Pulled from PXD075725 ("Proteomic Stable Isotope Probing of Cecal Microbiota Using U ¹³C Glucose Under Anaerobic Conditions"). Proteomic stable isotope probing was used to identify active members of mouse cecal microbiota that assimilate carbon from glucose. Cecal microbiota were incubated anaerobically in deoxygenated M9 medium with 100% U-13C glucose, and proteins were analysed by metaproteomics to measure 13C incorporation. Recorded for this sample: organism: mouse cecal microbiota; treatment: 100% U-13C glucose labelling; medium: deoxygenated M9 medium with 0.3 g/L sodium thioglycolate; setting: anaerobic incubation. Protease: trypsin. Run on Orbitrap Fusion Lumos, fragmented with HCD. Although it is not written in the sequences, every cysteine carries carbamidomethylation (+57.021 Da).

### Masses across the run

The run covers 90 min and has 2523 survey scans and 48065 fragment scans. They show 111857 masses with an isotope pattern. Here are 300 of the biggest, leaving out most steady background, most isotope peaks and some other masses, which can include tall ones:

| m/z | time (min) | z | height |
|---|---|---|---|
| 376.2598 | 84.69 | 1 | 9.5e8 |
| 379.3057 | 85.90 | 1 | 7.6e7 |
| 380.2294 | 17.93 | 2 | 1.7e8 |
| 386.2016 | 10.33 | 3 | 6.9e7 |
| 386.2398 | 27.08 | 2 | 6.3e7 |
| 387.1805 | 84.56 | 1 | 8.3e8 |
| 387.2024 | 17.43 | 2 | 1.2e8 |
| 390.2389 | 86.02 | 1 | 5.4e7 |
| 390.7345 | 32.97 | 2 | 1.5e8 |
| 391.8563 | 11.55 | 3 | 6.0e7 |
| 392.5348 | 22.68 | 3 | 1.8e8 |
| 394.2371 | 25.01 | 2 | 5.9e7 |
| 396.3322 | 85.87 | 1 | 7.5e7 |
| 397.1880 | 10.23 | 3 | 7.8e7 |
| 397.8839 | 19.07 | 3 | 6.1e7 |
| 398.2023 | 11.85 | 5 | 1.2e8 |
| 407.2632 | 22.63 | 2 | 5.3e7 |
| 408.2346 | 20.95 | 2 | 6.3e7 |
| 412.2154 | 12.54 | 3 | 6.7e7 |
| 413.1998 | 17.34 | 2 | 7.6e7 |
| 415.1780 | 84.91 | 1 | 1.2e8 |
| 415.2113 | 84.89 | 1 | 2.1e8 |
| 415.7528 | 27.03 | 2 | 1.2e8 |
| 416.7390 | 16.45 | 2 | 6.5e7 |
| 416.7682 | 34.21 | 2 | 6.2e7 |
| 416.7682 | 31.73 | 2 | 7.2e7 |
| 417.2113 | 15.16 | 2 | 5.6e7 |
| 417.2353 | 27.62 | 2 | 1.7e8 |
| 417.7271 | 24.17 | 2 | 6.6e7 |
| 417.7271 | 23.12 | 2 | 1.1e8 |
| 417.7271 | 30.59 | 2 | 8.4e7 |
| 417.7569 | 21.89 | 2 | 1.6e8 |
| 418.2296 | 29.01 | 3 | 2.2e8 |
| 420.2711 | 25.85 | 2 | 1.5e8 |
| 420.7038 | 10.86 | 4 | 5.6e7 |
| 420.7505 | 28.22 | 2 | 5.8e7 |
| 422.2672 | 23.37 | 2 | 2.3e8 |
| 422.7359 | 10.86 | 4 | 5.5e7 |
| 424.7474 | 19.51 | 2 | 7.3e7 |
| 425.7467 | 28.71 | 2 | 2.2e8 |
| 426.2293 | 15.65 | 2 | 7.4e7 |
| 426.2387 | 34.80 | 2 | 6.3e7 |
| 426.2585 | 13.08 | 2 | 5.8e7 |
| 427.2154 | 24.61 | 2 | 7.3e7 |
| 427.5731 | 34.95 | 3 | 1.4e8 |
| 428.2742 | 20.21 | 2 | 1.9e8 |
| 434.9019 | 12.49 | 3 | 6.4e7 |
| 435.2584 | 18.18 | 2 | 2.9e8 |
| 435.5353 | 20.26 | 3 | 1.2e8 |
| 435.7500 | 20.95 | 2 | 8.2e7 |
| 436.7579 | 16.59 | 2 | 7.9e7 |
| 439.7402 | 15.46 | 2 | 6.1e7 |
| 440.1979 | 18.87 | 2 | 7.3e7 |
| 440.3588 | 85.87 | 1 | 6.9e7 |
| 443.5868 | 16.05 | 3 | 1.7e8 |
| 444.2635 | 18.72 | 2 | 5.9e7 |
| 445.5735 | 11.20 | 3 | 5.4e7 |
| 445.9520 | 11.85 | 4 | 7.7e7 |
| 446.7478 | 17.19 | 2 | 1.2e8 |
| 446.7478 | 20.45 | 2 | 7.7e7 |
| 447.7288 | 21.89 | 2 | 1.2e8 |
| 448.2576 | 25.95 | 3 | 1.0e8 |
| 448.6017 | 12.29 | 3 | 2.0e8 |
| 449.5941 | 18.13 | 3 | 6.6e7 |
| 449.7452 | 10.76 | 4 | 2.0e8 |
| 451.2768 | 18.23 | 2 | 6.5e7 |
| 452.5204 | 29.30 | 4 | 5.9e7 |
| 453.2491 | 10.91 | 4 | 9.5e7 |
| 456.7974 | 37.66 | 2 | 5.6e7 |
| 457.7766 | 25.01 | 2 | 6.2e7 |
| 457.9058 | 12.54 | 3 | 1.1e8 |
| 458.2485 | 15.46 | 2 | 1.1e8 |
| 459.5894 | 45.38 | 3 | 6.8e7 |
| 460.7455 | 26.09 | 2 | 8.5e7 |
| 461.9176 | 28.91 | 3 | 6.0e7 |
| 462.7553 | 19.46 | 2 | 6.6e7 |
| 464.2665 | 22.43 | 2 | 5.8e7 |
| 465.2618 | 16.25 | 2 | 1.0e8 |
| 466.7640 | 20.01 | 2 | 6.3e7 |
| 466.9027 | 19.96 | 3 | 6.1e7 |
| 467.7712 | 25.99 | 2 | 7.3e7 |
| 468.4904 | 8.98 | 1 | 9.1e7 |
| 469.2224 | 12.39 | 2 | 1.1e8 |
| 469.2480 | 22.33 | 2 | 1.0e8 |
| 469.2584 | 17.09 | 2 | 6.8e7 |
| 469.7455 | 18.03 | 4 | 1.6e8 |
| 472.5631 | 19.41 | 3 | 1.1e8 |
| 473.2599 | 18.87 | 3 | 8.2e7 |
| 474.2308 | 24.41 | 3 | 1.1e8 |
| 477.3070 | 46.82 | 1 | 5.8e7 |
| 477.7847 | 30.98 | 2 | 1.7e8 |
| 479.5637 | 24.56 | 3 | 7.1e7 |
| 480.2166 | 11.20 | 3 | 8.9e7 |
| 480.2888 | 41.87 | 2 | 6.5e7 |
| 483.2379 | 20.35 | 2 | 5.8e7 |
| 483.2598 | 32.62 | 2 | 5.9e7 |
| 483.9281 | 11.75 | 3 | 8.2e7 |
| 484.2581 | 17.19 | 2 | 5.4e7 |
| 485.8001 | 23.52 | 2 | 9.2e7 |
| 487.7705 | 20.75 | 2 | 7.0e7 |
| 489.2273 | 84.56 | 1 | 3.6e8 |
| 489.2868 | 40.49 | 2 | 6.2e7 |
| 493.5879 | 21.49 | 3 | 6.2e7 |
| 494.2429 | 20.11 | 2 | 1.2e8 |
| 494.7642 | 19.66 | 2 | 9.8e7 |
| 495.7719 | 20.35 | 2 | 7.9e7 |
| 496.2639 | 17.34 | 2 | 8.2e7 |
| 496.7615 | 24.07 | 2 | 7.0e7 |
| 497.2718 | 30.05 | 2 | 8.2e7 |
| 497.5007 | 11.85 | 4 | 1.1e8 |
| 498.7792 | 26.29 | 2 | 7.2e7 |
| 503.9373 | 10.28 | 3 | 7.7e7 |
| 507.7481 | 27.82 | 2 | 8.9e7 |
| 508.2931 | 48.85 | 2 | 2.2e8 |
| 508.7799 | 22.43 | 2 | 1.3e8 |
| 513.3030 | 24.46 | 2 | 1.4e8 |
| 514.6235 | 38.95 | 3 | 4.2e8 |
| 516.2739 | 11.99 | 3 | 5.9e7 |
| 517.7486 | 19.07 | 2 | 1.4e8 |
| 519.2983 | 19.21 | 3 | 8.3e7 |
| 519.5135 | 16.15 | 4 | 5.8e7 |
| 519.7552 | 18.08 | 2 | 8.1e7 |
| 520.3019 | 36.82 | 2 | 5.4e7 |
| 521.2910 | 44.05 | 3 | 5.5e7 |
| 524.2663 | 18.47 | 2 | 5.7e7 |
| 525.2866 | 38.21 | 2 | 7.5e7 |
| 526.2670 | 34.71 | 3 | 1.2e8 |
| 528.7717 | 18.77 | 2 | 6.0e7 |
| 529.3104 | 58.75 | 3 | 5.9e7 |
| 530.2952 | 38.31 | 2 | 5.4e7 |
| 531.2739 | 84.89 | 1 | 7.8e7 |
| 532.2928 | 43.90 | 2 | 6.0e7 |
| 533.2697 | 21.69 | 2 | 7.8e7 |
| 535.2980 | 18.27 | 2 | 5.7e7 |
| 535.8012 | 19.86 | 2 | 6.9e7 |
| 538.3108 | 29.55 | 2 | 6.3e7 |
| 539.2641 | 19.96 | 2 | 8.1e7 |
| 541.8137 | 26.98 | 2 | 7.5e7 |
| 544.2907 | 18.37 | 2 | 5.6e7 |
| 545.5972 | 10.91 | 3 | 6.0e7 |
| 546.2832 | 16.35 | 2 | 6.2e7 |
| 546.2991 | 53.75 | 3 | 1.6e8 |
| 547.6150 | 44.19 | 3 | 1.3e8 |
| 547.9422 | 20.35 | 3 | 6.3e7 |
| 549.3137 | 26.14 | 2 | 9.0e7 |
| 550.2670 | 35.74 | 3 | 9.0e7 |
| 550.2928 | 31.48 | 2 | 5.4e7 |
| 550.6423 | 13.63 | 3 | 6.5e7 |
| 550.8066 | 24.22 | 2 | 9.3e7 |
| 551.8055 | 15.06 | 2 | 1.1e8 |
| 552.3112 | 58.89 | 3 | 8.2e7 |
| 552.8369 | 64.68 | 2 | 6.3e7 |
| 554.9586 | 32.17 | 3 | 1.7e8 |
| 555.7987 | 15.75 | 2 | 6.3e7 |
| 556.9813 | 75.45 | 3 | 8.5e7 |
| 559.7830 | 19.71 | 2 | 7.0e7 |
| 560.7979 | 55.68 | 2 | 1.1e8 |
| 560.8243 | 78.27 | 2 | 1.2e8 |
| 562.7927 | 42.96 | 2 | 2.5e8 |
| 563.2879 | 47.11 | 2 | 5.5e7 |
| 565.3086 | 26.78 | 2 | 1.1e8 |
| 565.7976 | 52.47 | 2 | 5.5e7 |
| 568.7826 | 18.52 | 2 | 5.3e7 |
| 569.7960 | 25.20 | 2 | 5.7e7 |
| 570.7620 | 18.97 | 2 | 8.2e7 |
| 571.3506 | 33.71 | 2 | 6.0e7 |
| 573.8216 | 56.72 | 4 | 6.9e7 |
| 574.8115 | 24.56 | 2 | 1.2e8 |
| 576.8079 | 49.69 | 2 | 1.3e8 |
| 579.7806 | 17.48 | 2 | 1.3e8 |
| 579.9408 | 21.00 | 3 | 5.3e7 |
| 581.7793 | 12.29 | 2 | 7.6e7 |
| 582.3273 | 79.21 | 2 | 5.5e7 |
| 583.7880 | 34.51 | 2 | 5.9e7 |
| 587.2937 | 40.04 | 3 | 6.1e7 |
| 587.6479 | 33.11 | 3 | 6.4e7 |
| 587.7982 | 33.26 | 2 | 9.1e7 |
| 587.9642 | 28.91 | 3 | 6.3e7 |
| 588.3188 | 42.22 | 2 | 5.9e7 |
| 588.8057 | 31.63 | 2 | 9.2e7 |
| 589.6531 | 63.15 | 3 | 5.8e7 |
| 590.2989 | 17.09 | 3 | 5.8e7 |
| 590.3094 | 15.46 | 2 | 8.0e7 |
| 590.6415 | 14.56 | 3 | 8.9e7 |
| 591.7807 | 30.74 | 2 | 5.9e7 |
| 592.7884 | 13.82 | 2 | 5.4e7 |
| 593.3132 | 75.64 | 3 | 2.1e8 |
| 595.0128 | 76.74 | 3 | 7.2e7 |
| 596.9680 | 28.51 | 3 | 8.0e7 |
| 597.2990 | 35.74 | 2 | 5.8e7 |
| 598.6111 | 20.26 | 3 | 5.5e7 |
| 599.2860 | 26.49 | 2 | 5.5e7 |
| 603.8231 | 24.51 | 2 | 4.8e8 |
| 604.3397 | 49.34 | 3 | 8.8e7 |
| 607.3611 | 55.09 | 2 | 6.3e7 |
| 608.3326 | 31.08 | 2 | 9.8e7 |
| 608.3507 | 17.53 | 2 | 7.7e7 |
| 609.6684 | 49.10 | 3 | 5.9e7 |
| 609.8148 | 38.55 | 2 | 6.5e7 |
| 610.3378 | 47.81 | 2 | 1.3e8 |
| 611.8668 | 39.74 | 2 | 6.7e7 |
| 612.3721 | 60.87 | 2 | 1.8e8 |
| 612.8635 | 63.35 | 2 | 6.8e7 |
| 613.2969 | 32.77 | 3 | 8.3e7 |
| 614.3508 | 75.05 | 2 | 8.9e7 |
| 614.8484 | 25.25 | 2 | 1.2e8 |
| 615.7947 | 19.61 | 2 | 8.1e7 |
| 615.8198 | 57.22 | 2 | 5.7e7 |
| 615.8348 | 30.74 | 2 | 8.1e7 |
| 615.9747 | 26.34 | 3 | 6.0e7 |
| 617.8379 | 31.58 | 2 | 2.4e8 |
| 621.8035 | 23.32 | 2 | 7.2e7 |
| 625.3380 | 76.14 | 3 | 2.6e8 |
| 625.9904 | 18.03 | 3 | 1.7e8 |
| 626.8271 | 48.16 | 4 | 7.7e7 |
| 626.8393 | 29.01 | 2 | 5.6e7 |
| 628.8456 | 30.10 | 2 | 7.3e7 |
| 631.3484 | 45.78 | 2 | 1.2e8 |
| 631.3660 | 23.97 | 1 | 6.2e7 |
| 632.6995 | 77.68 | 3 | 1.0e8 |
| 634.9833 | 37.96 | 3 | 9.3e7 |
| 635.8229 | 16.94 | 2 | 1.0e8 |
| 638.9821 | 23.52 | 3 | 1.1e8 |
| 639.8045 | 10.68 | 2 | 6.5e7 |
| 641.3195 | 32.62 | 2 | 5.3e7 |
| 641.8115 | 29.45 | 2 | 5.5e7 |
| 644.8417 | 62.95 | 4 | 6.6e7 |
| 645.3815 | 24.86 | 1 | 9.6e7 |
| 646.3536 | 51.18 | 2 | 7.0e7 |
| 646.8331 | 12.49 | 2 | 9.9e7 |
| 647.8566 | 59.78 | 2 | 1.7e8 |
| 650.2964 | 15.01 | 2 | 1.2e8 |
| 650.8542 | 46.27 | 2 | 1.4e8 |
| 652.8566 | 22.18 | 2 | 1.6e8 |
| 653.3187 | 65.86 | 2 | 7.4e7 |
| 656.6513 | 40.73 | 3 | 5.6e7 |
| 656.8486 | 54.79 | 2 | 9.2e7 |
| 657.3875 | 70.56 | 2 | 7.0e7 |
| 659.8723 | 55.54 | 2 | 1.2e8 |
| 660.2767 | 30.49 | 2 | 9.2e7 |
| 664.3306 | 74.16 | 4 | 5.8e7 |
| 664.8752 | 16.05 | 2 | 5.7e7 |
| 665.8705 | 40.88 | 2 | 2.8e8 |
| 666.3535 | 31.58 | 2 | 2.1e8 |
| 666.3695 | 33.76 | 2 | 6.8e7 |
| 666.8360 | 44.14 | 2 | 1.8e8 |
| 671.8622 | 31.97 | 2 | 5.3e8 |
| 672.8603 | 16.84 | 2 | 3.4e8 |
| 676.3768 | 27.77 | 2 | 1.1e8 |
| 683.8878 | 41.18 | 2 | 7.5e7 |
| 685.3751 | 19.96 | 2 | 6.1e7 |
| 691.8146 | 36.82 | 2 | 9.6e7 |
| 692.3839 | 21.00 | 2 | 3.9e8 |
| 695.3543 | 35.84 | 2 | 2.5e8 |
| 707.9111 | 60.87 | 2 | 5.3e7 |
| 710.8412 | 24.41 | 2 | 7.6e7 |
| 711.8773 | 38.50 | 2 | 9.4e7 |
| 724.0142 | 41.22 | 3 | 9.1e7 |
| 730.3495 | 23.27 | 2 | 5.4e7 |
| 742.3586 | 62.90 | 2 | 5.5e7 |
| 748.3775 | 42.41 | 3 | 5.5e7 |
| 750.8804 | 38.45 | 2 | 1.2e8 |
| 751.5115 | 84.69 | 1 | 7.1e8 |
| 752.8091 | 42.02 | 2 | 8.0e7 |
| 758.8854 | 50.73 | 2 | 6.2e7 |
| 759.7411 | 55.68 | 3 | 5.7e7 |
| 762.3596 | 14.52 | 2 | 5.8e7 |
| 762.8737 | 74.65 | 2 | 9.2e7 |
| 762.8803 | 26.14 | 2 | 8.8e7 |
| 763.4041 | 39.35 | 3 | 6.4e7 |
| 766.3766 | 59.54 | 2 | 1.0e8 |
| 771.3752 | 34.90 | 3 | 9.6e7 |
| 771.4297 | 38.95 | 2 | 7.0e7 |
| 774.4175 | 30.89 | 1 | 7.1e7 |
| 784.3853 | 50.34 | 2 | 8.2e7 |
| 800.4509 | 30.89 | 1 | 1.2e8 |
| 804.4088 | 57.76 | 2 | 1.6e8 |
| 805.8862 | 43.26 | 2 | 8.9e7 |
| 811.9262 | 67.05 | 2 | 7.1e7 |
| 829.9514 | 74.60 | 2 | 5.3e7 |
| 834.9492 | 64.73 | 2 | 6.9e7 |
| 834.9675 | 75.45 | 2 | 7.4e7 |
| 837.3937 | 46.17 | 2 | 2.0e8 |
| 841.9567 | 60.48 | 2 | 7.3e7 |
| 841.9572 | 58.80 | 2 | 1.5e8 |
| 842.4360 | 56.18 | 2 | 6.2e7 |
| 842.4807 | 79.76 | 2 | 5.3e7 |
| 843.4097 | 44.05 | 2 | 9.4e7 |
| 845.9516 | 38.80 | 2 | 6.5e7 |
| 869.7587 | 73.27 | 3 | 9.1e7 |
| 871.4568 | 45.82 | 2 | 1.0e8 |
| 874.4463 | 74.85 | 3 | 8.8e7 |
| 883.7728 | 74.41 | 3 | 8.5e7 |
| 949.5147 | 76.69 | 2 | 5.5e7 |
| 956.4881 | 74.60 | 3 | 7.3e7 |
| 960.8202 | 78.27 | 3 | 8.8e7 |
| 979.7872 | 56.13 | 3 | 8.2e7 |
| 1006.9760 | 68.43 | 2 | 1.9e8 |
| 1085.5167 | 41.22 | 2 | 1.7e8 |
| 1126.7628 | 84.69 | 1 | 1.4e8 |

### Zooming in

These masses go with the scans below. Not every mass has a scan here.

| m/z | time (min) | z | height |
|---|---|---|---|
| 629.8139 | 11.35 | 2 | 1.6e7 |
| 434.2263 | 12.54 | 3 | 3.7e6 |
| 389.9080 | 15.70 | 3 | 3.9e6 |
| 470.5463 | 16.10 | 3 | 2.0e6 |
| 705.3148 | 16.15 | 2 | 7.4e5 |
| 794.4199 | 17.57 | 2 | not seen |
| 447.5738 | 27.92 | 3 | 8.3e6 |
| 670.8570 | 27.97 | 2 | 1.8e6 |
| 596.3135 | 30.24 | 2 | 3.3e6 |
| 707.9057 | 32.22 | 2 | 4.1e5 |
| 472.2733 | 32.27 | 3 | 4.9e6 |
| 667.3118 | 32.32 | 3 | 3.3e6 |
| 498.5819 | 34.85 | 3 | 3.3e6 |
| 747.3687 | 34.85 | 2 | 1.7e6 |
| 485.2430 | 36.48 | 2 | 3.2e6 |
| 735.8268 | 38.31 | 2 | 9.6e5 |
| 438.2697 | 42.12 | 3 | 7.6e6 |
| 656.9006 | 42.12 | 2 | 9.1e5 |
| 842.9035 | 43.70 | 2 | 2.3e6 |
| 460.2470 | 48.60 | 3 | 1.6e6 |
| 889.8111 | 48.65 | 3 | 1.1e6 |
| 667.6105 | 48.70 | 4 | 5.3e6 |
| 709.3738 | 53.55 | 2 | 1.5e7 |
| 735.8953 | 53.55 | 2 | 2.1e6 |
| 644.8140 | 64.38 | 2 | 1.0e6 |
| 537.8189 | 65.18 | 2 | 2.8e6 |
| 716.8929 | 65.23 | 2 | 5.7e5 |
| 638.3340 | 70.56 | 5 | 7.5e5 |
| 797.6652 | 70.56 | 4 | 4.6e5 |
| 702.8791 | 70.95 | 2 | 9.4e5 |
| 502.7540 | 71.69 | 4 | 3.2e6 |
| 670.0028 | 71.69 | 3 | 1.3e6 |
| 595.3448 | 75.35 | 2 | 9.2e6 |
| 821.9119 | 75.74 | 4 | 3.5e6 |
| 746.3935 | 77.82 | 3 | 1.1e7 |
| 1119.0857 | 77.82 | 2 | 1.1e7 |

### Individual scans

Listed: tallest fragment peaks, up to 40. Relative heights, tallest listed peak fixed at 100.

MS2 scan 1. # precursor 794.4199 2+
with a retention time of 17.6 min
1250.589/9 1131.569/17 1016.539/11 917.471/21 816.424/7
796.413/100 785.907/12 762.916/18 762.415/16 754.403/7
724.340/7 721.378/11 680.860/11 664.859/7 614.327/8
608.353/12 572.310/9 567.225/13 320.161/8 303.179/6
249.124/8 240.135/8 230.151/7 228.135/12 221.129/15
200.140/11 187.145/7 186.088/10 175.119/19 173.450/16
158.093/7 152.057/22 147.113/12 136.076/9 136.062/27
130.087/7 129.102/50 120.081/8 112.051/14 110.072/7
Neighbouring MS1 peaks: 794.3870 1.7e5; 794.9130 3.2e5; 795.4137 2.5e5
Peak assignments: 917.47 [y8+]; 175.12 [y1+]; 1131.57 [y10+]; 228.14 [b2+]; 785.91 [parent-NH3++]; 680.86 [y12++]; 200.14 [a2+]; 1016.54 [y9+]; 572.31 [b5+]; 614.33 [y5+]; 816.42 [y7+]; 158.09 [y1-NH3+]
Match: NLTKDVTTTPNEVR (very strong)

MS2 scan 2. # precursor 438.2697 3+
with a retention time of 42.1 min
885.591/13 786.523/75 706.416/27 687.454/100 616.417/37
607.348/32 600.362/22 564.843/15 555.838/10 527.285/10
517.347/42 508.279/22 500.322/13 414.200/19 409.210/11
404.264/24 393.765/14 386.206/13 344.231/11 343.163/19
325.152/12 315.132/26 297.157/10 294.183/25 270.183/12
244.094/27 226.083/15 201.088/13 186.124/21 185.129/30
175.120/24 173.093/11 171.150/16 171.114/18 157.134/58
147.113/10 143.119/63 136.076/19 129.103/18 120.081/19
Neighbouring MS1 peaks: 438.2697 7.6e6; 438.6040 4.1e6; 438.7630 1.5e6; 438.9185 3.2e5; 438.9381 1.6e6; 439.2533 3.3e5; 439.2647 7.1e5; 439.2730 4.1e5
Peak assignments: 687.45 [y6+]; 786.52 [y7+]; 143.12 [int. VA-CO]; 157.13 [a2+]; 517.35 [y4+]; 616.42 [y5+]; 185.13 [b2+]; 244.09 [int. EN]; 315.13 [int. AEN]; 175.12 [y1+]; 404.26 [y3+]; 600.36 [y11++]; 414.20 [int. AENV]; 343.16 [int. ENV]; 171.11 [int. VA]; 226.08 [int. EN-H2O]; 564.84 [y10++]; 393.77 [y7++]; 201.09 [int. AE]; 885.59 [y8+]; 500.32 [y9++]; 270.18 [int. VVA]; 325.15 [int. ENV-H2O]; 173.09 [int. AE-CO]; 344.23 [y6++]; 555.84 [y10-H2O++]; 527.29 [b5+]
Match: LAENVVAVLTKR (very strong)

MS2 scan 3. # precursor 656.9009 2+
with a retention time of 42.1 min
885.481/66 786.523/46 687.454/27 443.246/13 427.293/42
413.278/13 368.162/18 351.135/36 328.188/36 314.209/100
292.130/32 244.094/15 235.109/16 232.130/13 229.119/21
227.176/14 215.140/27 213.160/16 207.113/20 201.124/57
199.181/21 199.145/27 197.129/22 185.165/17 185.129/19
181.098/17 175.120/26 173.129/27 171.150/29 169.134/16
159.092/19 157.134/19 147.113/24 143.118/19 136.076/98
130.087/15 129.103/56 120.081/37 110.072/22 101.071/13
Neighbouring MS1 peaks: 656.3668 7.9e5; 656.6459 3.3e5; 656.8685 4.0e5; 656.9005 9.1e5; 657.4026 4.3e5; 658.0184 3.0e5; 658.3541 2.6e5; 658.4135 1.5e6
The same neutral mass as scan 2, at another charge and at about the same time. The peaks in common include that scan's b2+, y1+, y6+ and y7+.
Peak assignments: 786.52 [y7+]; 687.45 [y6+]; 175.12 [y1+]; 185.13 [b2+]; 157.13 [a2+]
Match: LAENVVAVLTKR (strong)

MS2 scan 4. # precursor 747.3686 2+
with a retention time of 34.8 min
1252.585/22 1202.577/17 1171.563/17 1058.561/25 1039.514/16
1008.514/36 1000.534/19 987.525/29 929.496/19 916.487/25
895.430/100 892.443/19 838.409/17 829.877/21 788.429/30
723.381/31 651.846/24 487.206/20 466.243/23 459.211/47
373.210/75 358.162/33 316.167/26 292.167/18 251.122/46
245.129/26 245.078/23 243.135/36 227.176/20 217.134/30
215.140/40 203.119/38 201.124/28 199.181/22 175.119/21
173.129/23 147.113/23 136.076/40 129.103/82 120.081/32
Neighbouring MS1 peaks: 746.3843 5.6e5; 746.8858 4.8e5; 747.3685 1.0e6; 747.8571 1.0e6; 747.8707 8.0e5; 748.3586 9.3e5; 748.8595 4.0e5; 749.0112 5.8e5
Peak assignments: 129.10 [y1-H2O+]; 136.08 [imm(Y)]; 120.08 [imm(F)]; 147.11 [y1+]; 892.44 [y8+]; 292.17 [b2+]; 1202.58 [y10+]; 1039.51 [y9+]
Match: YKYFGPEGELYK (strong)

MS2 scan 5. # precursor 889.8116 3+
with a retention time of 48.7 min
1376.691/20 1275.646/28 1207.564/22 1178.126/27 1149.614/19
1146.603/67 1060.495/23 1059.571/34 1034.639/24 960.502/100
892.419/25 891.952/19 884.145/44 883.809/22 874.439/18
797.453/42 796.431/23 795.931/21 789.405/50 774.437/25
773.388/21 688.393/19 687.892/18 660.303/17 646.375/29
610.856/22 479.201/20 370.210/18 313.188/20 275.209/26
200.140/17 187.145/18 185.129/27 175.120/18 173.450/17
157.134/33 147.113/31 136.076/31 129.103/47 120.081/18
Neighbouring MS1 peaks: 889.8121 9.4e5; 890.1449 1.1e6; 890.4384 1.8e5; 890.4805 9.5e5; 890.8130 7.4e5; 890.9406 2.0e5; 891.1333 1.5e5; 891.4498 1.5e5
Peak assignments: 960.50 [y8+]; 1146.60 [y10+]; 129.10 [y1-H2O+]; 884.15 [parent-NH3+++]; 1059.57 [y9+]; 157.13 [a2+]; 147.11 [y1+]; 646.38 [y5+]; 1275.65 [y11+]; 1178.13 [y22++]; 185.13 [b2+]; 275.21 [y2+]; 774.44 [y6+]; 1034.64 [b10+]; 796.43 [b16-H2O++ M+1]; 610.86 [b12++]; 883.81 [parent-H2O+++]; 795.93 [b16-H2O++]; 1376.69 [y12+]; 313.19 [b3+]; 688.39 [b14-H2O++ M+1]; 1149.61 [y21++]; 687.89 [b14-H2O++]; 370.21 [b4+]
Match: ALQGPVKLNIGEATESVADQEEIKK (very strong)

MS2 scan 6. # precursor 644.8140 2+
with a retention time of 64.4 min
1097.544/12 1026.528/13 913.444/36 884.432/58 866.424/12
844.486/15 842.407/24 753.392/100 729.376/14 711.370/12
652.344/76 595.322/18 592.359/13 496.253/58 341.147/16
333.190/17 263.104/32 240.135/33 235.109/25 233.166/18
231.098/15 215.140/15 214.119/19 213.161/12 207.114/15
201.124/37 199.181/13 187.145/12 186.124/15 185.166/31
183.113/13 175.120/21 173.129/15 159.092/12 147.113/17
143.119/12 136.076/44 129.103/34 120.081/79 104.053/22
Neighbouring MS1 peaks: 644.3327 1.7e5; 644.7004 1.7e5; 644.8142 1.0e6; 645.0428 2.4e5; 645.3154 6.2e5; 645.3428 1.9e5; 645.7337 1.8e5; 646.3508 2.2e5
Peak assignments: 120.08 [imm(F)]; 913.44 [y8+]; 129.10 [y1-H2O+]; 263.10 [b2+]; 235.11 [a2+]; 842.41 [y7+]; 147.11 [y1+]; 1026.53 [y9+]
Match: FDIANADFTFK (strong)

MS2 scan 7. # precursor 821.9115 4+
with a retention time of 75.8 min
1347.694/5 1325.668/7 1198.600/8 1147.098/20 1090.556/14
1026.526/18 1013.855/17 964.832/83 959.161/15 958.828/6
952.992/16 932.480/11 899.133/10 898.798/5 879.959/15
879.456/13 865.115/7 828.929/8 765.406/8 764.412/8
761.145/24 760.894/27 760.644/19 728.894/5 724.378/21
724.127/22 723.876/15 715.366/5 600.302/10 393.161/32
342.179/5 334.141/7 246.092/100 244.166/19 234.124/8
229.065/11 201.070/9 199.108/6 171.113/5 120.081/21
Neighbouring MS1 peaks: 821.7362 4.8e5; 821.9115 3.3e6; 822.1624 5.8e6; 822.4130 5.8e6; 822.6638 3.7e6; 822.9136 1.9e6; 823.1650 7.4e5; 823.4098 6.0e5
Peak assignments: 246.09 [b2+]; 964.83 [y27+++]; 393.16 [b3+]; 760.89 [y28++++ M+1]; 761.15 [y28++++ M+2]; 724.13 [y27++++ M+1]; 724.38 [y27++++ M+2]; 120.08 [imm(F)]; 1147.10 [y21++]; 760.64 [y28++++]; 244.17 [y2+]; 1026.53 [y19++]; 1013.86 [y28+++]; 952.99 [y18++]; 723.88 [y27++++]; 879.96 [y17++ M+1]; 1090.56 [y20++]; 879.46 [y17++]; 229.07 [b2-NH3+]; 932.48 [y26+++]; 899.13 [y25+++ M+1]; 600.30 [y6-H2O+]; 828.93 [y16++]; 764.41 [y15++]; 1325.67 [b24-NH3++]; 865.12 [y24+++]; 199.11 [int. PT]; 171.11 [int. PT-CO]; 1347.69 [y25++]; 715.37 [y7+]; 898.80 [y25+++]; 728.89 [y14++]
Match: MNFPTTSNVLQFFTEAGDKVSVRPSGTEPK (very strong)

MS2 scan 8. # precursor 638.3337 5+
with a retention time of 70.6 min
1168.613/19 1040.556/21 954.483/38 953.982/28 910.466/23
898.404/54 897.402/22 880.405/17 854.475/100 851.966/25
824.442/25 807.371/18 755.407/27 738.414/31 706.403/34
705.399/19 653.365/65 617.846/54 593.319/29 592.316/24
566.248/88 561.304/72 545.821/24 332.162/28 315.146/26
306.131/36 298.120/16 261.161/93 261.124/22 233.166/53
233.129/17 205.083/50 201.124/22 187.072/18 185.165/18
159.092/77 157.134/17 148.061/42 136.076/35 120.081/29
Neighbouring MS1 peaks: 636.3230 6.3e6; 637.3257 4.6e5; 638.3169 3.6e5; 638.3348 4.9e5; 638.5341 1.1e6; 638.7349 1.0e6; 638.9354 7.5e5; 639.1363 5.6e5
Peak assignments: 854.48 [b8+]; 159.09 [imm(W)]; 561.30 [y10++]; 653.37 [y12++]; 617.85 [y11++]; 954.48 [y19++ M+1]; 738.41 [y14++]; 120.08 [imm(F)]; 953.98 [y19++]; 755.41 [b7+]; 824.44 [y16++]; 910.47 [y18++]; 1040.56 [b9+]; 1168.61 [b10+]
Match: TARPDLTVWQISGDGDGLAIGGNHFIHALR (strong)

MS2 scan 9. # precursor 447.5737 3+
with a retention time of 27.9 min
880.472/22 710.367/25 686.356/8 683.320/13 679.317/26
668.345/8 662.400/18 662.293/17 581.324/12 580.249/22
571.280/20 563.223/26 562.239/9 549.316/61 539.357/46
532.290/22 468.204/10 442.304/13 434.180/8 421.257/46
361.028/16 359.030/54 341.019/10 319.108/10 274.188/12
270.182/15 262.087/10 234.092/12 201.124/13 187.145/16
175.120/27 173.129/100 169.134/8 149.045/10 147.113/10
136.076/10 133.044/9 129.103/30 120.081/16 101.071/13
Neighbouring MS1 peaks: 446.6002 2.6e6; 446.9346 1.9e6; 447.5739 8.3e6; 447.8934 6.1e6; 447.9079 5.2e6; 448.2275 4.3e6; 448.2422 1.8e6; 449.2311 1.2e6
Peak assignments: 549.32 [y4+]; 421.26 [y3+]; 175.12 [y1+]; 679.32 [b6+]; 563.22 [b5-NH3+]; 532.29 [y4-NH3+]; 580.25 [b5+]; 662.40 [y5+]; 662.29 [b6-NH3+]; 120.08 [imm(F)]; 101.07 [a1+]; 274.19 [y2+]; 562.24 [b5-H2O+]; 434.18 [b4-NH3+]
Match: QNHAEVLQFVR (very strong)

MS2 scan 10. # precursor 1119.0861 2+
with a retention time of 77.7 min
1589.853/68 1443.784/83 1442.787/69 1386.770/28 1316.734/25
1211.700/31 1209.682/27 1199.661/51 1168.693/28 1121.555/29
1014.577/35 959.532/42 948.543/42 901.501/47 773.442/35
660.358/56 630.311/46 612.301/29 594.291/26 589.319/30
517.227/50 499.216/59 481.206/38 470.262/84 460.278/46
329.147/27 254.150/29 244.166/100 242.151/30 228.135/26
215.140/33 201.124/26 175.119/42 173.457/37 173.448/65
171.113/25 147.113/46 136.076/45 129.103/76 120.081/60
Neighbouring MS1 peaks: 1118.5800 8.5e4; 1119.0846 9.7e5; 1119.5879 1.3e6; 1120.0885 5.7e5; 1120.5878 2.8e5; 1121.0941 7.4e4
Peak assignments: 1443.78 [y14+ M+1]; 129.10 [y1-H2O+]; 1442.79 [y14+]; 1589.85 [y15+]; 120.08 [imm(F)]; 660.36 [y6+]; 1199.66 [y11+]; 517.23 [b6-H2O+]; 901.50 [y8+]; 630.31 [b7-H2O+]; 147.11 [y1+]; 460.28 [y4+]; 1014.58 [y9+]; 773.44 [y7+]; 589.32 [y5+]
Match: TSSTGTIFGSVNALQIAEALEK (moderate); alternatively TSSTGTIFGSVNAIQIAEALEK (very weak)
Leucine and isoleucine cannot be told apart here.

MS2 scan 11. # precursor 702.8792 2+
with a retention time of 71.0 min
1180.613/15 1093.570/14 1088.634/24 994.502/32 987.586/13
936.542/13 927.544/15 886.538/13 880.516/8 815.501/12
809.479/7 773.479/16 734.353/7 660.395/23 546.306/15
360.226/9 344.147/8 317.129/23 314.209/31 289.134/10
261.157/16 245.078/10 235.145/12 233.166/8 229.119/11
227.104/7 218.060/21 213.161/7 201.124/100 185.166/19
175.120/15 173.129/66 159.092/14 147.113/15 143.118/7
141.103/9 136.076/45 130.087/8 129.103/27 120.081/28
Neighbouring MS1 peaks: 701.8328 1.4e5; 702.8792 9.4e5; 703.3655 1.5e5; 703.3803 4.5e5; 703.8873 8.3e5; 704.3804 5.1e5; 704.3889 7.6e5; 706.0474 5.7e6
Peak assignments: 1088.63 [y10+]; 317.13 [b3+]; 218.06 [b2+]; 175.12 [y1+]; 987.59 [y9+]; 886.54 [y8+]; 815.50 [y7+]; 289.13 [a3+]
Match: CGVTTALTEILAR (very strong)

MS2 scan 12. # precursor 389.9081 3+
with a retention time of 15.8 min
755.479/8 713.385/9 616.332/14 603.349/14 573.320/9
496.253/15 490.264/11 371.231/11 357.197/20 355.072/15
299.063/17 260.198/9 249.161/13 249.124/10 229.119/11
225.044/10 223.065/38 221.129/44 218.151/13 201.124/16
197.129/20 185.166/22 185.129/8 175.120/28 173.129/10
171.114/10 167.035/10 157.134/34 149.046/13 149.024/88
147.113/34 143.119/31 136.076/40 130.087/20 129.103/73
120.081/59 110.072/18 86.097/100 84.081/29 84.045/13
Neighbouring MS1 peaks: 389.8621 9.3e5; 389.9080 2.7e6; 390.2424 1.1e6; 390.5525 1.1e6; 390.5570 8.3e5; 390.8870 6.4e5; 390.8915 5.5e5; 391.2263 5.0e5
Peak assignments: 86.10 [imm(L/I)]; 129.10 [y1-H2O+]; 147.11 [y1+]; 157.13 [a2+]; 84.08 [imm(K-NH3)]; 130.09 [y1-NH3+]; 84.05 [imm(E-H2O)]; 185.13 [b2+]; 755.48 [y7+]
Match: AIVEAIQAPKK (weak)

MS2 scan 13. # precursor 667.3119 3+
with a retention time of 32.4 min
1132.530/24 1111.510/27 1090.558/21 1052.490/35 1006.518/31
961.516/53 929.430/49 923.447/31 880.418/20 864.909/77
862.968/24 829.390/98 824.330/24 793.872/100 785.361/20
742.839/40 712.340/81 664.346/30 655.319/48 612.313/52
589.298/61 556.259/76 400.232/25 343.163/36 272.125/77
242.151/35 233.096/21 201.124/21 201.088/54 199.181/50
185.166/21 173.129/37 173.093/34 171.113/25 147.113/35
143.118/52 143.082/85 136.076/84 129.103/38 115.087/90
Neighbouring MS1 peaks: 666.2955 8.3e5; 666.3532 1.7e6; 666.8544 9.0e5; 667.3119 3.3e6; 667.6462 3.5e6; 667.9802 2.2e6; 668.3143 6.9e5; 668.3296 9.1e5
Peak assignments: 793.87 [y13++]; 829.39 [y14++]; 115.09 [a2+]; 143.08 [b2+]; 136.08 [imm(Y)]; 712.34 [y12++]; 272.13 [b3+]; 864.91 [y15++]; 201.09 [int. AE]; 929.43 [y16++]; 655.32 [y11++]; 129.10 [y1-H2O+]; 173.13 [int. SL-CO]; 343.16 [b4+]; 1052.49 [y8+]; 147.11 [y1+]; 173.09 [int. AE-CO]; 923.45 [y7+]; 664.35 [y5+]; 233.10 [int. TM]; 201.12 [int. SL]; 785.36 [y13-NH3++]
Match: AAEAAYNGSLECVETMRK (very strong)

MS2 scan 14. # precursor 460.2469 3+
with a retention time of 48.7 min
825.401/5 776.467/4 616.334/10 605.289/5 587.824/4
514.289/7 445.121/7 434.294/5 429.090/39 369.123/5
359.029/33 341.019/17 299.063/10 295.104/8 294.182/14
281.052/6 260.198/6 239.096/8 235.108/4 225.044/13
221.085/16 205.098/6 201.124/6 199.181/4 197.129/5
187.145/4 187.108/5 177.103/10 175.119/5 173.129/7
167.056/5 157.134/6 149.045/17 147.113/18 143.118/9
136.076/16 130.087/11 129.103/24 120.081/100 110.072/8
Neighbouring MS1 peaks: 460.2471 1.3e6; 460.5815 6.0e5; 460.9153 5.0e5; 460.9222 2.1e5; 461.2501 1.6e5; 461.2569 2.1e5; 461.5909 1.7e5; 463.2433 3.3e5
Peak assignments: 120.08 [imm(F)]; 129.10 [y1-H2O+]; 147.11 [y1+]; 294.18 [y2+]; 130.09 [y1-NH3+]; 177.10 [a2+]; 616.33 [y12++]; 110.07 [imm(H)]; 514.29 [y10++]; 205.10 [b2+]; 587.82 [y11++]; 776.47 [y7+]
Match: FGFGGHNAAIIFK (very strong)

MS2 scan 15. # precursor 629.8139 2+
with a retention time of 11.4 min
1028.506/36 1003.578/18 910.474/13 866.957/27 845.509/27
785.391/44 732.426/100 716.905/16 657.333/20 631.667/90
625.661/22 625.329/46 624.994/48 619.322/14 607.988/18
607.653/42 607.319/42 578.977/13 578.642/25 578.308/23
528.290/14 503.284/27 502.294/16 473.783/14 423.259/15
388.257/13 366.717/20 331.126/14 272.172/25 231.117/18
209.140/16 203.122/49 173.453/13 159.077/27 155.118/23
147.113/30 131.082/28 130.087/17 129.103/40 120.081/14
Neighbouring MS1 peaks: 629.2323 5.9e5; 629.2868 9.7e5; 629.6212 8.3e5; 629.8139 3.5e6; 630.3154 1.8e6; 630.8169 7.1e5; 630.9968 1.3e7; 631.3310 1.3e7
Peak assignments: 203.12 [a2+]; 785.39 [y6+]; 1028.51 [y9+]; 272.17 [y2+]; 657.33 [y5+]; 231.12 [b2+]; 528.29 [y4+]
Match: VMSGVQEQQPR (very strong)

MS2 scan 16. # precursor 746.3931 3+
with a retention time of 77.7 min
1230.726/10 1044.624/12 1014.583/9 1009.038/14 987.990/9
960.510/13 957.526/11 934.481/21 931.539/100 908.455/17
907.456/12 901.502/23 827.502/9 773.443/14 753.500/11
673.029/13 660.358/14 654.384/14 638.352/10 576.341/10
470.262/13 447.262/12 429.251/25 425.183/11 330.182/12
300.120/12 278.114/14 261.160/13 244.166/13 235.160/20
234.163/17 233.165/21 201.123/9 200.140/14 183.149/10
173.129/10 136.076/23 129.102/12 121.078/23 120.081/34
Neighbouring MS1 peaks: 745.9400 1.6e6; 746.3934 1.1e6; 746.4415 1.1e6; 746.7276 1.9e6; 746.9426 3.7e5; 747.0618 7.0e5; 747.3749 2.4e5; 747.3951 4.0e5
Peak assignments: 120.08 [imm(F)]; 901.50 [y8+]; 773.44 [y7+]; 660.36 [y6+]; 129.10 [y1-H2O+]; 1014.58 [y9+]
Match: TSSTGTIFGSVNALQIAEALEK (weak); alternatively TSSTGTIFGSVNAIQIAEALEK (very weak)
Leucine and isoleucine cannot be told apart here.

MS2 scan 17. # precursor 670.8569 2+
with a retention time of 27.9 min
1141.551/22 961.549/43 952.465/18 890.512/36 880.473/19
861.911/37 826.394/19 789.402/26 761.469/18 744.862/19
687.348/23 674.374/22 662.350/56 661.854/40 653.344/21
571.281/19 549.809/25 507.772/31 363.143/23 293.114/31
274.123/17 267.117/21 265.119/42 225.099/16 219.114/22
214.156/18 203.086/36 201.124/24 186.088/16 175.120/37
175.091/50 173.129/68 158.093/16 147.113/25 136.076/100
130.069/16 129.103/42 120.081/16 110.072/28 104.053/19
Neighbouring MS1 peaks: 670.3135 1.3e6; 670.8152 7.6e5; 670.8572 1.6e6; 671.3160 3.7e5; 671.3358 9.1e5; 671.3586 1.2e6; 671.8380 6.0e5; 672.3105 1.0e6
Peak assignments: 662.35 [parent-NH3++]; 961.55 [y8+]; 661.85 [parent-H2O++]; 175.12 [y1+]; 890.51 [y7+]; 110.07 [imm(H)]; 549.81 [y9++]; 363.14 [b3-NH3+]; 761.47 [y6+]; 158.09 [y1-NH3+]; 120.08 [imm(F)]; 225.10 [b2-H2O+]
Match: QNHAEVLQFVR (very strong)

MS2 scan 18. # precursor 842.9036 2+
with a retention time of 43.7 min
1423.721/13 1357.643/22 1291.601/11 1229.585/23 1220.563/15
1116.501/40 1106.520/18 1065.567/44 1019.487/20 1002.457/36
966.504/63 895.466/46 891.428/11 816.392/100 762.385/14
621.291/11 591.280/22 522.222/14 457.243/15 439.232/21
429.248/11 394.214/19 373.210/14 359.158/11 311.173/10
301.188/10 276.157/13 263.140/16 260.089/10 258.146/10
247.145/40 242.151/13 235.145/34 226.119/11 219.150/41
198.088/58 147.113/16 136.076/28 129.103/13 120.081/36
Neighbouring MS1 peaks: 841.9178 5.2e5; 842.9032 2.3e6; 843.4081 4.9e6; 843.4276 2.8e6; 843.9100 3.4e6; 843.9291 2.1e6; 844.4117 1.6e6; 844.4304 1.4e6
Peak assignments: 219.15 [a2+]; 247.15 [b2+]; 120.08 [imm(F)]; 1002.46 [y10-NH3+]; 1019.49 [y10+]; 394.21 [b3+]; 1106.52 [y11+]; 147.11 [y1+]; 1220.56 [y12+]; 762.39 [y7+]; 129.10 [y1-H2O+]; 891.43 [y8+]; 1291.60 [y13+]
Match: VFFANSGAEANEGMIK (very strong)
Another precursor seems to contribute: GSALGALNGEPQWEEK [z=2] - 276.16 [y2+]; 457.24 [b6+]; 591.28 [y4+]; 816.39 [y6+]; 1116.50 [y9+]; 1229.59 [y10+]; 1357.64 [y12+]

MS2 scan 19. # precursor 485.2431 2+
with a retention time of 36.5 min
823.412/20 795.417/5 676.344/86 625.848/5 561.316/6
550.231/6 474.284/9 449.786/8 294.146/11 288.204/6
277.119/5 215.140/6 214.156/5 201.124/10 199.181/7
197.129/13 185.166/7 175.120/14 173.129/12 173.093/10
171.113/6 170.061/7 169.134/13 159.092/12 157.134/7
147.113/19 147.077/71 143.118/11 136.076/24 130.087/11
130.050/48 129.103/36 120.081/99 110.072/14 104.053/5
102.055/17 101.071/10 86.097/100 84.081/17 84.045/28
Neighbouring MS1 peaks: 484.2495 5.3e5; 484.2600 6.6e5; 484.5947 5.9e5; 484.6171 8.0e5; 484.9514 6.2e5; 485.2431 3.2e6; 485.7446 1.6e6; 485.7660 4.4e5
Peak assignments: 86.10 [imm(L/I)]; 120.08 [imm(F)]; 676.34 [b6+]; 147.08 [y1+]; 130.05 [y1-NH3+]; 84.05 [imm(Q-NH3)]; 823.41 [b7+]; 143.12 [int. LG-CO]; 294.15 [y2+]; 101.07 [imm(Q)]; 474.28 [b4+]; 561.32 [b5+]; 171.11 [int. LG]; 795.42 [a7+]; 277.12 [y2-NH3+]
Match: RLGFSDFQ (strong)

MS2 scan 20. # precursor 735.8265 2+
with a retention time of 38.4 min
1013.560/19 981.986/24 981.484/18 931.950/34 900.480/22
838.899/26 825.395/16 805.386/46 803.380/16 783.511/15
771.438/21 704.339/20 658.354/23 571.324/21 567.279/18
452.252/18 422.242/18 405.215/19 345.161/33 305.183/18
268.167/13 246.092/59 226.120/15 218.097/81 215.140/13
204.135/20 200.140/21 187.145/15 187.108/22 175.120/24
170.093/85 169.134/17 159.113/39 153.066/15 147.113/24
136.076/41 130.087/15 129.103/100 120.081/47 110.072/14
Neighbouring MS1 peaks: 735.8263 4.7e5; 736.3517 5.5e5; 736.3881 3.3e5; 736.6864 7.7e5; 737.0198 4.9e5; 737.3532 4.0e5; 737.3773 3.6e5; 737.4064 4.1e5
Peak assignments: 120.08 [imm(F)]; 175.12 [y1+]; 825.40 [y6+]
Match: GNNSCIETFCLR (weak)

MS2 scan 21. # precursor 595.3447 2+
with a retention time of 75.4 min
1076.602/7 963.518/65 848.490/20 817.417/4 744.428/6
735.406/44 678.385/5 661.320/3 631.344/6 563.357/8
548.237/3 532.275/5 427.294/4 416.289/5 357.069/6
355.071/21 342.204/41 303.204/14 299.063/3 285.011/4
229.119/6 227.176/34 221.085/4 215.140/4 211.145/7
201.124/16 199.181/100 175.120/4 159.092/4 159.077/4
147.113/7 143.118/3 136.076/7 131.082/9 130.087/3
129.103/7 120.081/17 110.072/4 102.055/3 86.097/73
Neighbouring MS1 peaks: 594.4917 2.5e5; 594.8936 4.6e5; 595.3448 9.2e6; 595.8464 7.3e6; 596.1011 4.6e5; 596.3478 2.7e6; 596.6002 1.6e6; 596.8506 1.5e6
Peak assignments: 199.18 [a2+]; 86.10 [imm(L/I)]; 963.52 [y9+]; 735.41 [y7+]; 342.20 [b3+]; 227.18 [b2+]; 848.49 [y8+]; 120.08 [imm(F)]; 201.12 [int. LD-CO]; 303.20 [y3+]; 563.36 [y5+]; 147.11 [y1+]; 1076.60 [y10+]; 129.10 [y1-H2O+]; 229.12 [int. LD]; 416.29 [y4+]; 678.39 [y6+]; 130.09 [y1-NH3+]
Match: LLDIGDFIGVK (very strong)

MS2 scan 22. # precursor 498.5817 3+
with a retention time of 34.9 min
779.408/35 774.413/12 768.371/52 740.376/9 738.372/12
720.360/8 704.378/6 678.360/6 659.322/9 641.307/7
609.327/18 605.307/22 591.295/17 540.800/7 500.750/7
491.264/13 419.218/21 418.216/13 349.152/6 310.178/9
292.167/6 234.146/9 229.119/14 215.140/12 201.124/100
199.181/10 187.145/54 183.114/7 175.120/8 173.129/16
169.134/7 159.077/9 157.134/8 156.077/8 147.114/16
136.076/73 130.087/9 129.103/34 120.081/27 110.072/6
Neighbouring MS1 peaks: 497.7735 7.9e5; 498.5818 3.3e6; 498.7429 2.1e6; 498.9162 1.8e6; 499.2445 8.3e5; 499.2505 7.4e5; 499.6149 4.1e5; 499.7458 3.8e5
Peak assignments: 136.08 [imm(Y)]; 129.10 [y1-H2O+]; 120.08 [imm(F)]; 609.33 [y5+]; 147.11 [y1+]; 418.22 [y7++]; 738.37 [y6+]; 130.09 [y1-NH3+]; 659.32 [b5+]; 310.18 [y2+]; 720.36 [y6-H2O+]; 641.31 [b5-H2O+]; 292.17 [b2+]
Match: YKYFGPEGELYK (very strong)

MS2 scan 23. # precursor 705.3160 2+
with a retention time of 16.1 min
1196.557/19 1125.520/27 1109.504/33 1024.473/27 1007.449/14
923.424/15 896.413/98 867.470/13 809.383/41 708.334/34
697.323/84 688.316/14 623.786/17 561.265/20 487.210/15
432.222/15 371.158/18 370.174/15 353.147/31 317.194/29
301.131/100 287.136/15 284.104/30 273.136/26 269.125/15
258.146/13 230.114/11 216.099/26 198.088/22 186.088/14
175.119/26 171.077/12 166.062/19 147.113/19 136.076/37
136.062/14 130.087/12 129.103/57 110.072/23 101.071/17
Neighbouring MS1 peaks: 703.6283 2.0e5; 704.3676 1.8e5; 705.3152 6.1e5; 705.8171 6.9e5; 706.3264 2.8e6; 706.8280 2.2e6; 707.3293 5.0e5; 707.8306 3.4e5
Peak assignments: 301.13 [b2+]; 129.10 [y1-H2O+]; 136.08 [imm(Y)]; 1109.50 [y9+]; 273.14 [a2+]; 110.07 [imm(H)]; 147.11 [y1+]; 623.79 [y10++]; 101.07 [imm(Q)]; 487.21 [b3+]; 923.42 [y8+]; 258.15 [y2-NH3+]; 130.09 [y1-NH3+]
Match: YHWDANNAYQK (strong)

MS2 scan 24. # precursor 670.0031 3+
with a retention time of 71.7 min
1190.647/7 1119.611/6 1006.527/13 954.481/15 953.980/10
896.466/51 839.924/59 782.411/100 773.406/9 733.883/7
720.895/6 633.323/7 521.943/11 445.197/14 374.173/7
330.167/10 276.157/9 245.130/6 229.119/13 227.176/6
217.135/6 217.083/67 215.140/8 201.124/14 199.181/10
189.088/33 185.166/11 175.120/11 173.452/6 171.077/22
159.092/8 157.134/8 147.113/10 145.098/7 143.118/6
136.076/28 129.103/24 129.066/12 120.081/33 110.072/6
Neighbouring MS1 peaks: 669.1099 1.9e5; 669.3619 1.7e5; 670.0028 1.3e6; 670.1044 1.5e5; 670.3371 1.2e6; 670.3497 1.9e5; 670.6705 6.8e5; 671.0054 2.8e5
Peak assignments: 782.41 [y13++]; 217.08 [b2+]; 839.92 [y14++]; 896.47 [y15++]; 120.08 [imm(F)]; 189.09 [a2+]; 129.10 [y1-H2O+]; 954.48 [y16++ M+1]; 201.12 [int. DI-CO]; 445.20 [b4+]; 1006.53 [y8+]; 229.12 [int. DI]; 953.98 [y16++]; 147.11 [y1+]; 330.17 [b3+]; 276.16 [y2+]; 773.41 [y13-H2O++]; 733.88 [y12++]; 1190.65 [y10+]; 374.17 [int. PFE]; 245.13 [int. PF]; 217.14 [int. PF-CO]; 1119.61 [y9+]
Match: TDIDPFEAIMDKVKEEK (very strong)

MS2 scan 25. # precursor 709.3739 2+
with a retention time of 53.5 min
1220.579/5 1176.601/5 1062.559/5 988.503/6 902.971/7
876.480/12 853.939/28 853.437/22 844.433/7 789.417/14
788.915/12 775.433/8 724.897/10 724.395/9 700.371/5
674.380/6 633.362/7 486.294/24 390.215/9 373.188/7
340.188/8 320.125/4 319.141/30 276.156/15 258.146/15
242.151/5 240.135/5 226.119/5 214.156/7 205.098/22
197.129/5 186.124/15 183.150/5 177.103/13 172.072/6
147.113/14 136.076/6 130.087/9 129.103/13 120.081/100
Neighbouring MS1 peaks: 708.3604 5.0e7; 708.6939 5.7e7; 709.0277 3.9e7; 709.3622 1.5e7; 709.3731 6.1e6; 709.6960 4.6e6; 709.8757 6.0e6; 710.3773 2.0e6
Peak assignments: 876.48 [y8+]; 775.43 [y7+]; 214.16 [a2+]; 674.38 [y6+]; 1176.60 [y10+]; 700.37 [parent-H2O++]; 242.15 [b2+]; 1062.56 [y9+]
Match: QLNWTTGDITIR (strong)

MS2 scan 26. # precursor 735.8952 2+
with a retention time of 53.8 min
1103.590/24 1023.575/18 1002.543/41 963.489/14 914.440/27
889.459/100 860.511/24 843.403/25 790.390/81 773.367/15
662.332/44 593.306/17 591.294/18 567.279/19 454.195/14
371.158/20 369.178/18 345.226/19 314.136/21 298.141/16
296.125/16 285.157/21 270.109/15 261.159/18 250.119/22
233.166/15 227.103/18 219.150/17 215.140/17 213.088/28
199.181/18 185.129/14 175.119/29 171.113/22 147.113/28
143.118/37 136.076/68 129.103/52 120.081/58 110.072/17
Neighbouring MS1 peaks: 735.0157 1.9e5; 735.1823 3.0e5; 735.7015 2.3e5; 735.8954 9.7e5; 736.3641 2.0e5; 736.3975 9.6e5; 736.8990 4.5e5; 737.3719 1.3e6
Peak assignments: 136.08 [imm(Y)]; 129.10 [y1-H2O+]; 143.12 [a2+]; 147.11 [y1+]; 860.51 [y8+]; 171.11 [b2+]; 285.16 [b3+]; 1023.58 [y9+]
Match: GLNYYTGTIIEVK (strong)

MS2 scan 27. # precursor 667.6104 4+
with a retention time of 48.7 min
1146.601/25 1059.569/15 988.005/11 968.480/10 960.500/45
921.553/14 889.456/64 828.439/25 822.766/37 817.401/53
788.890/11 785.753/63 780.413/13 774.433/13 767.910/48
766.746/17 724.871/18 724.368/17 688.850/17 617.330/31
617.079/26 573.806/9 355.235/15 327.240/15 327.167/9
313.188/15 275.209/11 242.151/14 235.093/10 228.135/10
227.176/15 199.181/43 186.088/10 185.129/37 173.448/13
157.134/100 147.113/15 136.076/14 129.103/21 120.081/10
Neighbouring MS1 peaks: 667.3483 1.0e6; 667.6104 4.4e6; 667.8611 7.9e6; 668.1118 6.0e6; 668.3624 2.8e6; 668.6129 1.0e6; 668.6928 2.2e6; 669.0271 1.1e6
Same neutral mass as scan 5, at another charge and at about the same time. The peaks in common include scan 5's b2+, b3+, y1+, y2+, y6+, y8+, y9+ and y10+.
Peak assignments: 157.13 [a2+]; 889.46 [y7+]; 785.75 [y22+++]; 817.40 [y15++]; 960.50 [y8+]; 185.13 [b2+]; 828.44 [y23+++]; 1146.60 [y10+]; 129.10 [y1-H2O+]; 724.87 [y13++ M+1]; 724.37 [y13++]; 766.75 [y21+++]; 688.85 [y12++]; 147.11 [y1+]; 1059.57 [y9+]; 313.19 [b3+]; 242.15 [int. LQ]; 921.55 [b9+]; 774.43 [y6+]; 275.21 [y2+]; 788.89 [y14++]; 186.09 [int. QG]; 228.14 [int. LN]; 573.81 [y10++]
Match: ALQGPVKLNIGEATESVADQEEIKK (very strong)

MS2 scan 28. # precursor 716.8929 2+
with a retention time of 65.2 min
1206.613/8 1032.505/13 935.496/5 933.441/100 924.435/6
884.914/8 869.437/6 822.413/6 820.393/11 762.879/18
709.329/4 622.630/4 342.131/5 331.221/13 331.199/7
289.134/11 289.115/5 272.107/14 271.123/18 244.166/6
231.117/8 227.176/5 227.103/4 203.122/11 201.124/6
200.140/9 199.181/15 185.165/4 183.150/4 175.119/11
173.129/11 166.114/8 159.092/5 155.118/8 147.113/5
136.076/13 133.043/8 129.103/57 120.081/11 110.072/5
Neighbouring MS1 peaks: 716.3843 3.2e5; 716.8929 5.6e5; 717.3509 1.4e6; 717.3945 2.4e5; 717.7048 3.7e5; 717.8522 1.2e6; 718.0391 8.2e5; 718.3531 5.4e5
Peak assignments: 199.18 [a2+]; 136.08 [imm(Y)]; 175.12 [y1+]; 1206.61 [y11+]; 822.41 [y7+]; 935.50 [y8+]; 227.18 [b2+]; 709.33 [y6+]
Match: IIGDVLLNAYEGR (strong)
Another precursor seems to contribute: SSNIYDYFLSPK [z=2] - 147.11 [y1+]; 244.17 [y2+]; 289.12 [b3+]; 331.20 [y3+]; 869.44 [y7+]; 1032.51 [y8+]

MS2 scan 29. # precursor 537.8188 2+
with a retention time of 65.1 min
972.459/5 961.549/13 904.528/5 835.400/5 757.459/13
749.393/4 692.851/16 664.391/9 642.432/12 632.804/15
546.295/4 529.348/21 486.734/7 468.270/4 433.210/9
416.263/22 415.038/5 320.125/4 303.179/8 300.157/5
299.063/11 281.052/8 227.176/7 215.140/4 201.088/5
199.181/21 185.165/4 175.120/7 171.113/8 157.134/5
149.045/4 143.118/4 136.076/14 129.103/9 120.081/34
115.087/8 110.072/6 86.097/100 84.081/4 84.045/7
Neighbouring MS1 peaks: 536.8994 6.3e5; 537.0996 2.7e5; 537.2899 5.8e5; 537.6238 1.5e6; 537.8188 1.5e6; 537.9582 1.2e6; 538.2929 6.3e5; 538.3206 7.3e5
Peak assignments: 86.10 [imm(L/I)]; 120.08 [imm(F)]; 416.26 [y4+]; 199.18 [int. LI-CO]; 529.35 [y5+]; 961.55 [y9+]; 757.46 [y7+]; 642.43 [y6+]; 433.21 [b4+]; 303.18 [y3+]; 171.11 [b2+]; 175.12 [y1+]; 227.18 [int. LI]; 904.53 [y8+]; 320.13 [int. GFD]; 546.30 [b5+]; 143.12 [a2+]
Match: IGFDLIIAGR (very strong)

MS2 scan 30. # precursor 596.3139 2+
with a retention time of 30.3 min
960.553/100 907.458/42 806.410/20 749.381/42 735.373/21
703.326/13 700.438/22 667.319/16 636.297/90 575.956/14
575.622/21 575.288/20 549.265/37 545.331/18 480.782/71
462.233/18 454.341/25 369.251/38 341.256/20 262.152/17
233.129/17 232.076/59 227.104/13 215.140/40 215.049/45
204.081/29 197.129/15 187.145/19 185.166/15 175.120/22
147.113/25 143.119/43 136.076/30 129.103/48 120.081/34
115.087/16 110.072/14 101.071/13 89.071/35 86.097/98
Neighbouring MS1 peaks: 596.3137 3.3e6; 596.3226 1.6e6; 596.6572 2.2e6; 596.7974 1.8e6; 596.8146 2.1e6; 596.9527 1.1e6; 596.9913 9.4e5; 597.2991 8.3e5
Peak assignments: 960.55 [y9+]; 86.10 [imm(L/I)]; 480.78 [y9++]; 232.08 [b2+]; 129.10 [y1-H2O+]; 369.25 [int. IVGV]; 136.08 [imm(Y)]; 204.08 [a2+]; 147.11 [y1+]; 700.44 [y7+]
Match: ACPYNAIVGVK (weak)
Another precursor seems to contribute: IKVIPEETQLSSAESR [z=3] - 175.12 [y1+]; 262.15 [y2+]; 341.26 [b3+]; 454.34 [b4+]; 462.23 [y4+]; 549.27 [y5+]; 636.30 [y6+]; 749.38 [y7+]

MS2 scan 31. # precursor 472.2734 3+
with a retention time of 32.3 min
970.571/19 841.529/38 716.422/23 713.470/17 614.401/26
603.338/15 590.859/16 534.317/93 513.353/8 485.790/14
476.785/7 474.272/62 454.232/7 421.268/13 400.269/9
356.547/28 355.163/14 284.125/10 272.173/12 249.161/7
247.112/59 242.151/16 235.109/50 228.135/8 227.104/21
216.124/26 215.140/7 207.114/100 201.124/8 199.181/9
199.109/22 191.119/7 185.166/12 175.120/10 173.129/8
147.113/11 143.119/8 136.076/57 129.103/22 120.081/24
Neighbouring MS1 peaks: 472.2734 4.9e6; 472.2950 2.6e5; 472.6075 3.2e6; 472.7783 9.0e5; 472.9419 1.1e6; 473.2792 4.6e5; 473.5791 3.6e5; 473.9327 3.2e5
Peak assignments: 207.11 [a2+]; 534.32 [y10++]; 136.08 [imm(Y)]; 235.11 [b2+]; 841.53 [y8+]; 356.55 [y10+++]; 614.40 [y5+]; 199.11 [int. PE-CO]; 227.10 [int. PE]; 970.57 [y9+]; 713.47 [y6+]; 590.86 [y11++]; 355.16 [int. PEGA]; 485.79 [y9++]; 421.27 [y8++]; 272.17 [y2+]; 284.13 [int. PEG]; 175.12 [y1+]; 400.27 [y3+]; 201.12 [int. VT]; 513.35 [y4+]; 173.13 [int. VT-CO]; 228.14 [int. GAV]; 215.14 [int. TL]; 454.23 [int. PEGAV]; 476.79 [y9-H2O++]
Match: AYLPEGAVTLKPR (very strong)

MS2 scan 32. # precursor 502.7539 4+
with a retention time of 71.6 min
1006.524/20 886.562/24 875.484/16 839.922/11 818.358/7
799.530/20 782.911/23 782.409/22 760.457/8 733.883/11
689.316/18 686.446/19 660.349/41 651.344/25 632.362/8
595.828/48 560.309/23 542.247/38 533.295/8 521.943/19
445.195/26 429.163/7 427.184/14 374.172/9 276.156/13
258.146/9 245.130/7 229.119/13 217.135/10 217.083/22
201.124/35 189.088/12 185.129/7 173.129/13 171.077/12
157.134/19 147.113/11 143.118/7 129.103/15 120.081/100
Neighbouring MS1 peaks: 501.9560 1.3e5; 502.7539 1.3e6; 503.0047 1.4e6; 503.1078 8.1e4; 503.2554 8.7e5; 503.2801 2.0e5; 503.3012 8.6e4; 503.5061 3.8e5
The same neutral mass as scan 24, in a different charge state and at about the same time. The peaks in common include that scan's b2+, b4+, y1+, y2+, y8+, y12++, y13++ and y14++.
Peak assignments: 120.08 [imm(F)]; 595.83 [y10++]; 660.35 [y11++]; 542.25 [b5+]; 201.12 [int. DI-CO]; 445.20 [b4+]; 651.34 [y11-H2O++]; 560.31 [y9++]; 782.91 [y13++ M+1]; 217.08 [b2+]; 782.41 [y13++]; 1006.52 [y8+]; 157.13 [int. AI-CO]; 521.94 [y13+++]; 689.32 [b6+]; 875.48 [y7+]; 129.10 [y1-H2O+]; 427.18 [b4-H2O+]; 276.16 [y2+]; 229.12 [int. DI]; 189.09 [a2+]; 839.92 [y14++]; 147.11 [y1+]; 733.88 [y12++]; 217.14 [int. PF-CO]; 258.15 [y2-H2O+]; 374.17 [int. PFE]; 632.36 [y5+]; 760.46 [y6+]; 533.30 [y4+]; 185.13 [int. AI]; 818.36 [b7+]; 245.13 [int. PF]
Match: TDIDPFEAIMDKVKEEK (very strong)

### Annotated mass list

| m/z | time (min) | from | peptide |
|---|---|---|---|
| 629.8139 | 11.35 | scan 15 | VMSGVQEQQPR |
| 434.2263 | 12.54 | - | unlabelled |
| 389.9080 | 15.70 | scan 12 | AIVEAIQAPKK (only a guess) |
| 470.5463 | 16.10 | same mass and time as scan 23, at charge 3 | YHWDANNAYQK |
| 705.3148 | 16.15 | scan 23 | YHWDANNAYQK |
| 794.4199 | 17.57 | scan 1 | NLTKDVTTTPNEVR |
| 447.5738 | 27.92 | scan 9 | QNHAEVLQFVR |
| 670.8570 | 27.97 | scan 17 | QNHAEVLQFVR |
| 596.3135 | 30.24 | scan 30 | ACPYNAIVGVK (uncertain) |
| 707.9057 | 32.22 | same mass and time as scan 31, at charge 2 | AYLPEGAVTLKPR |
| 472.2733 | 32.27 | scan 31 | AYLPEGAVTLKPR |
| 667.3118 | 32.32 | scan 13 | AAEAAYNGSLECVETMRK |
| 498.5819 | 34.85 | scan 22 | YKYFGPEGELYK |
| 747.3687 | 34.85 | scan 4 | YKYFGPEGELYK |
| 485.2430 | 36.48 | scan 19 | RLGFSDFQ |
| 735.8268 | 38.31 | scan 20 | GNNSCIETFCLR (uncertain) |
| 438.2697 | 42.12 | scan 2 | LAENVVAVLTKR |
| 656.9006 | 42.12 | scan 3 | LAENVVAVLTKR |
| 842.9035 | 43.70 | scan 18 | VFFANSGAEANEGMIK |
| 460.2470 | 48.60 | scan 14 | FGFGGHNAAIIFK |
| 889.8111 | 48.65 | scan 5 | ALQGPVKLNIGEATESVADQEEIKK |
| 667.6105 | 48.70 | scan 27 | ALQGPVKLNIGEATESVADQEEIKK |
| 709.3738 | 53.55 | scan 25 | QLNWTTGDITIR |
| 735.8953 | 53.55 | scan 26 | GLNYYTGTIIEVK |
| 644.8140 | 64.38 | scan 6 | FDIANADFTFK |
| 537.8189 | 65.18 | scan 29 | IGFDLIIAGR |
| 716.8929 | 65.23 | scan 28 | IIGDVLLNAYEGR |
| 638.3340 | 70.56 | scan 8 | TARPDLTVWQISGDGDGLAIGGNHFIHALR |
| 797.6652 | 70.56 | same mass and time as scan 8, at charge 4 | TARPDLTVWQISGDGDGLAIGGNHFIHALR |
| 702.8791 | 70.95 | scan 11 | CGVTTALTEILAR |
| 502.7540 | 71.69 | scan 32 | TDIDPFEAIMDKVKEEK |
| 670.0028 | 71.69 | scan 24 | TDIDPFEAIMDKVKEEK |
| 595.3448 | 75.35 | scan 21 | LLDIGDFIGVK |
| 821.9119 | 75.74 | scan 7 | MNFPTTSNVLQFFTEAGDKVSVRPSGTEPK |
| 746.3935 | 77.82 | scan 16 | TSSTGTIFGSVNALQIAEALEK (uncertain) |
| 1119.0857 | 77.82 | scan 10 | TSSTGTIFGSVNALQIAEALEK (I or L uncertain) |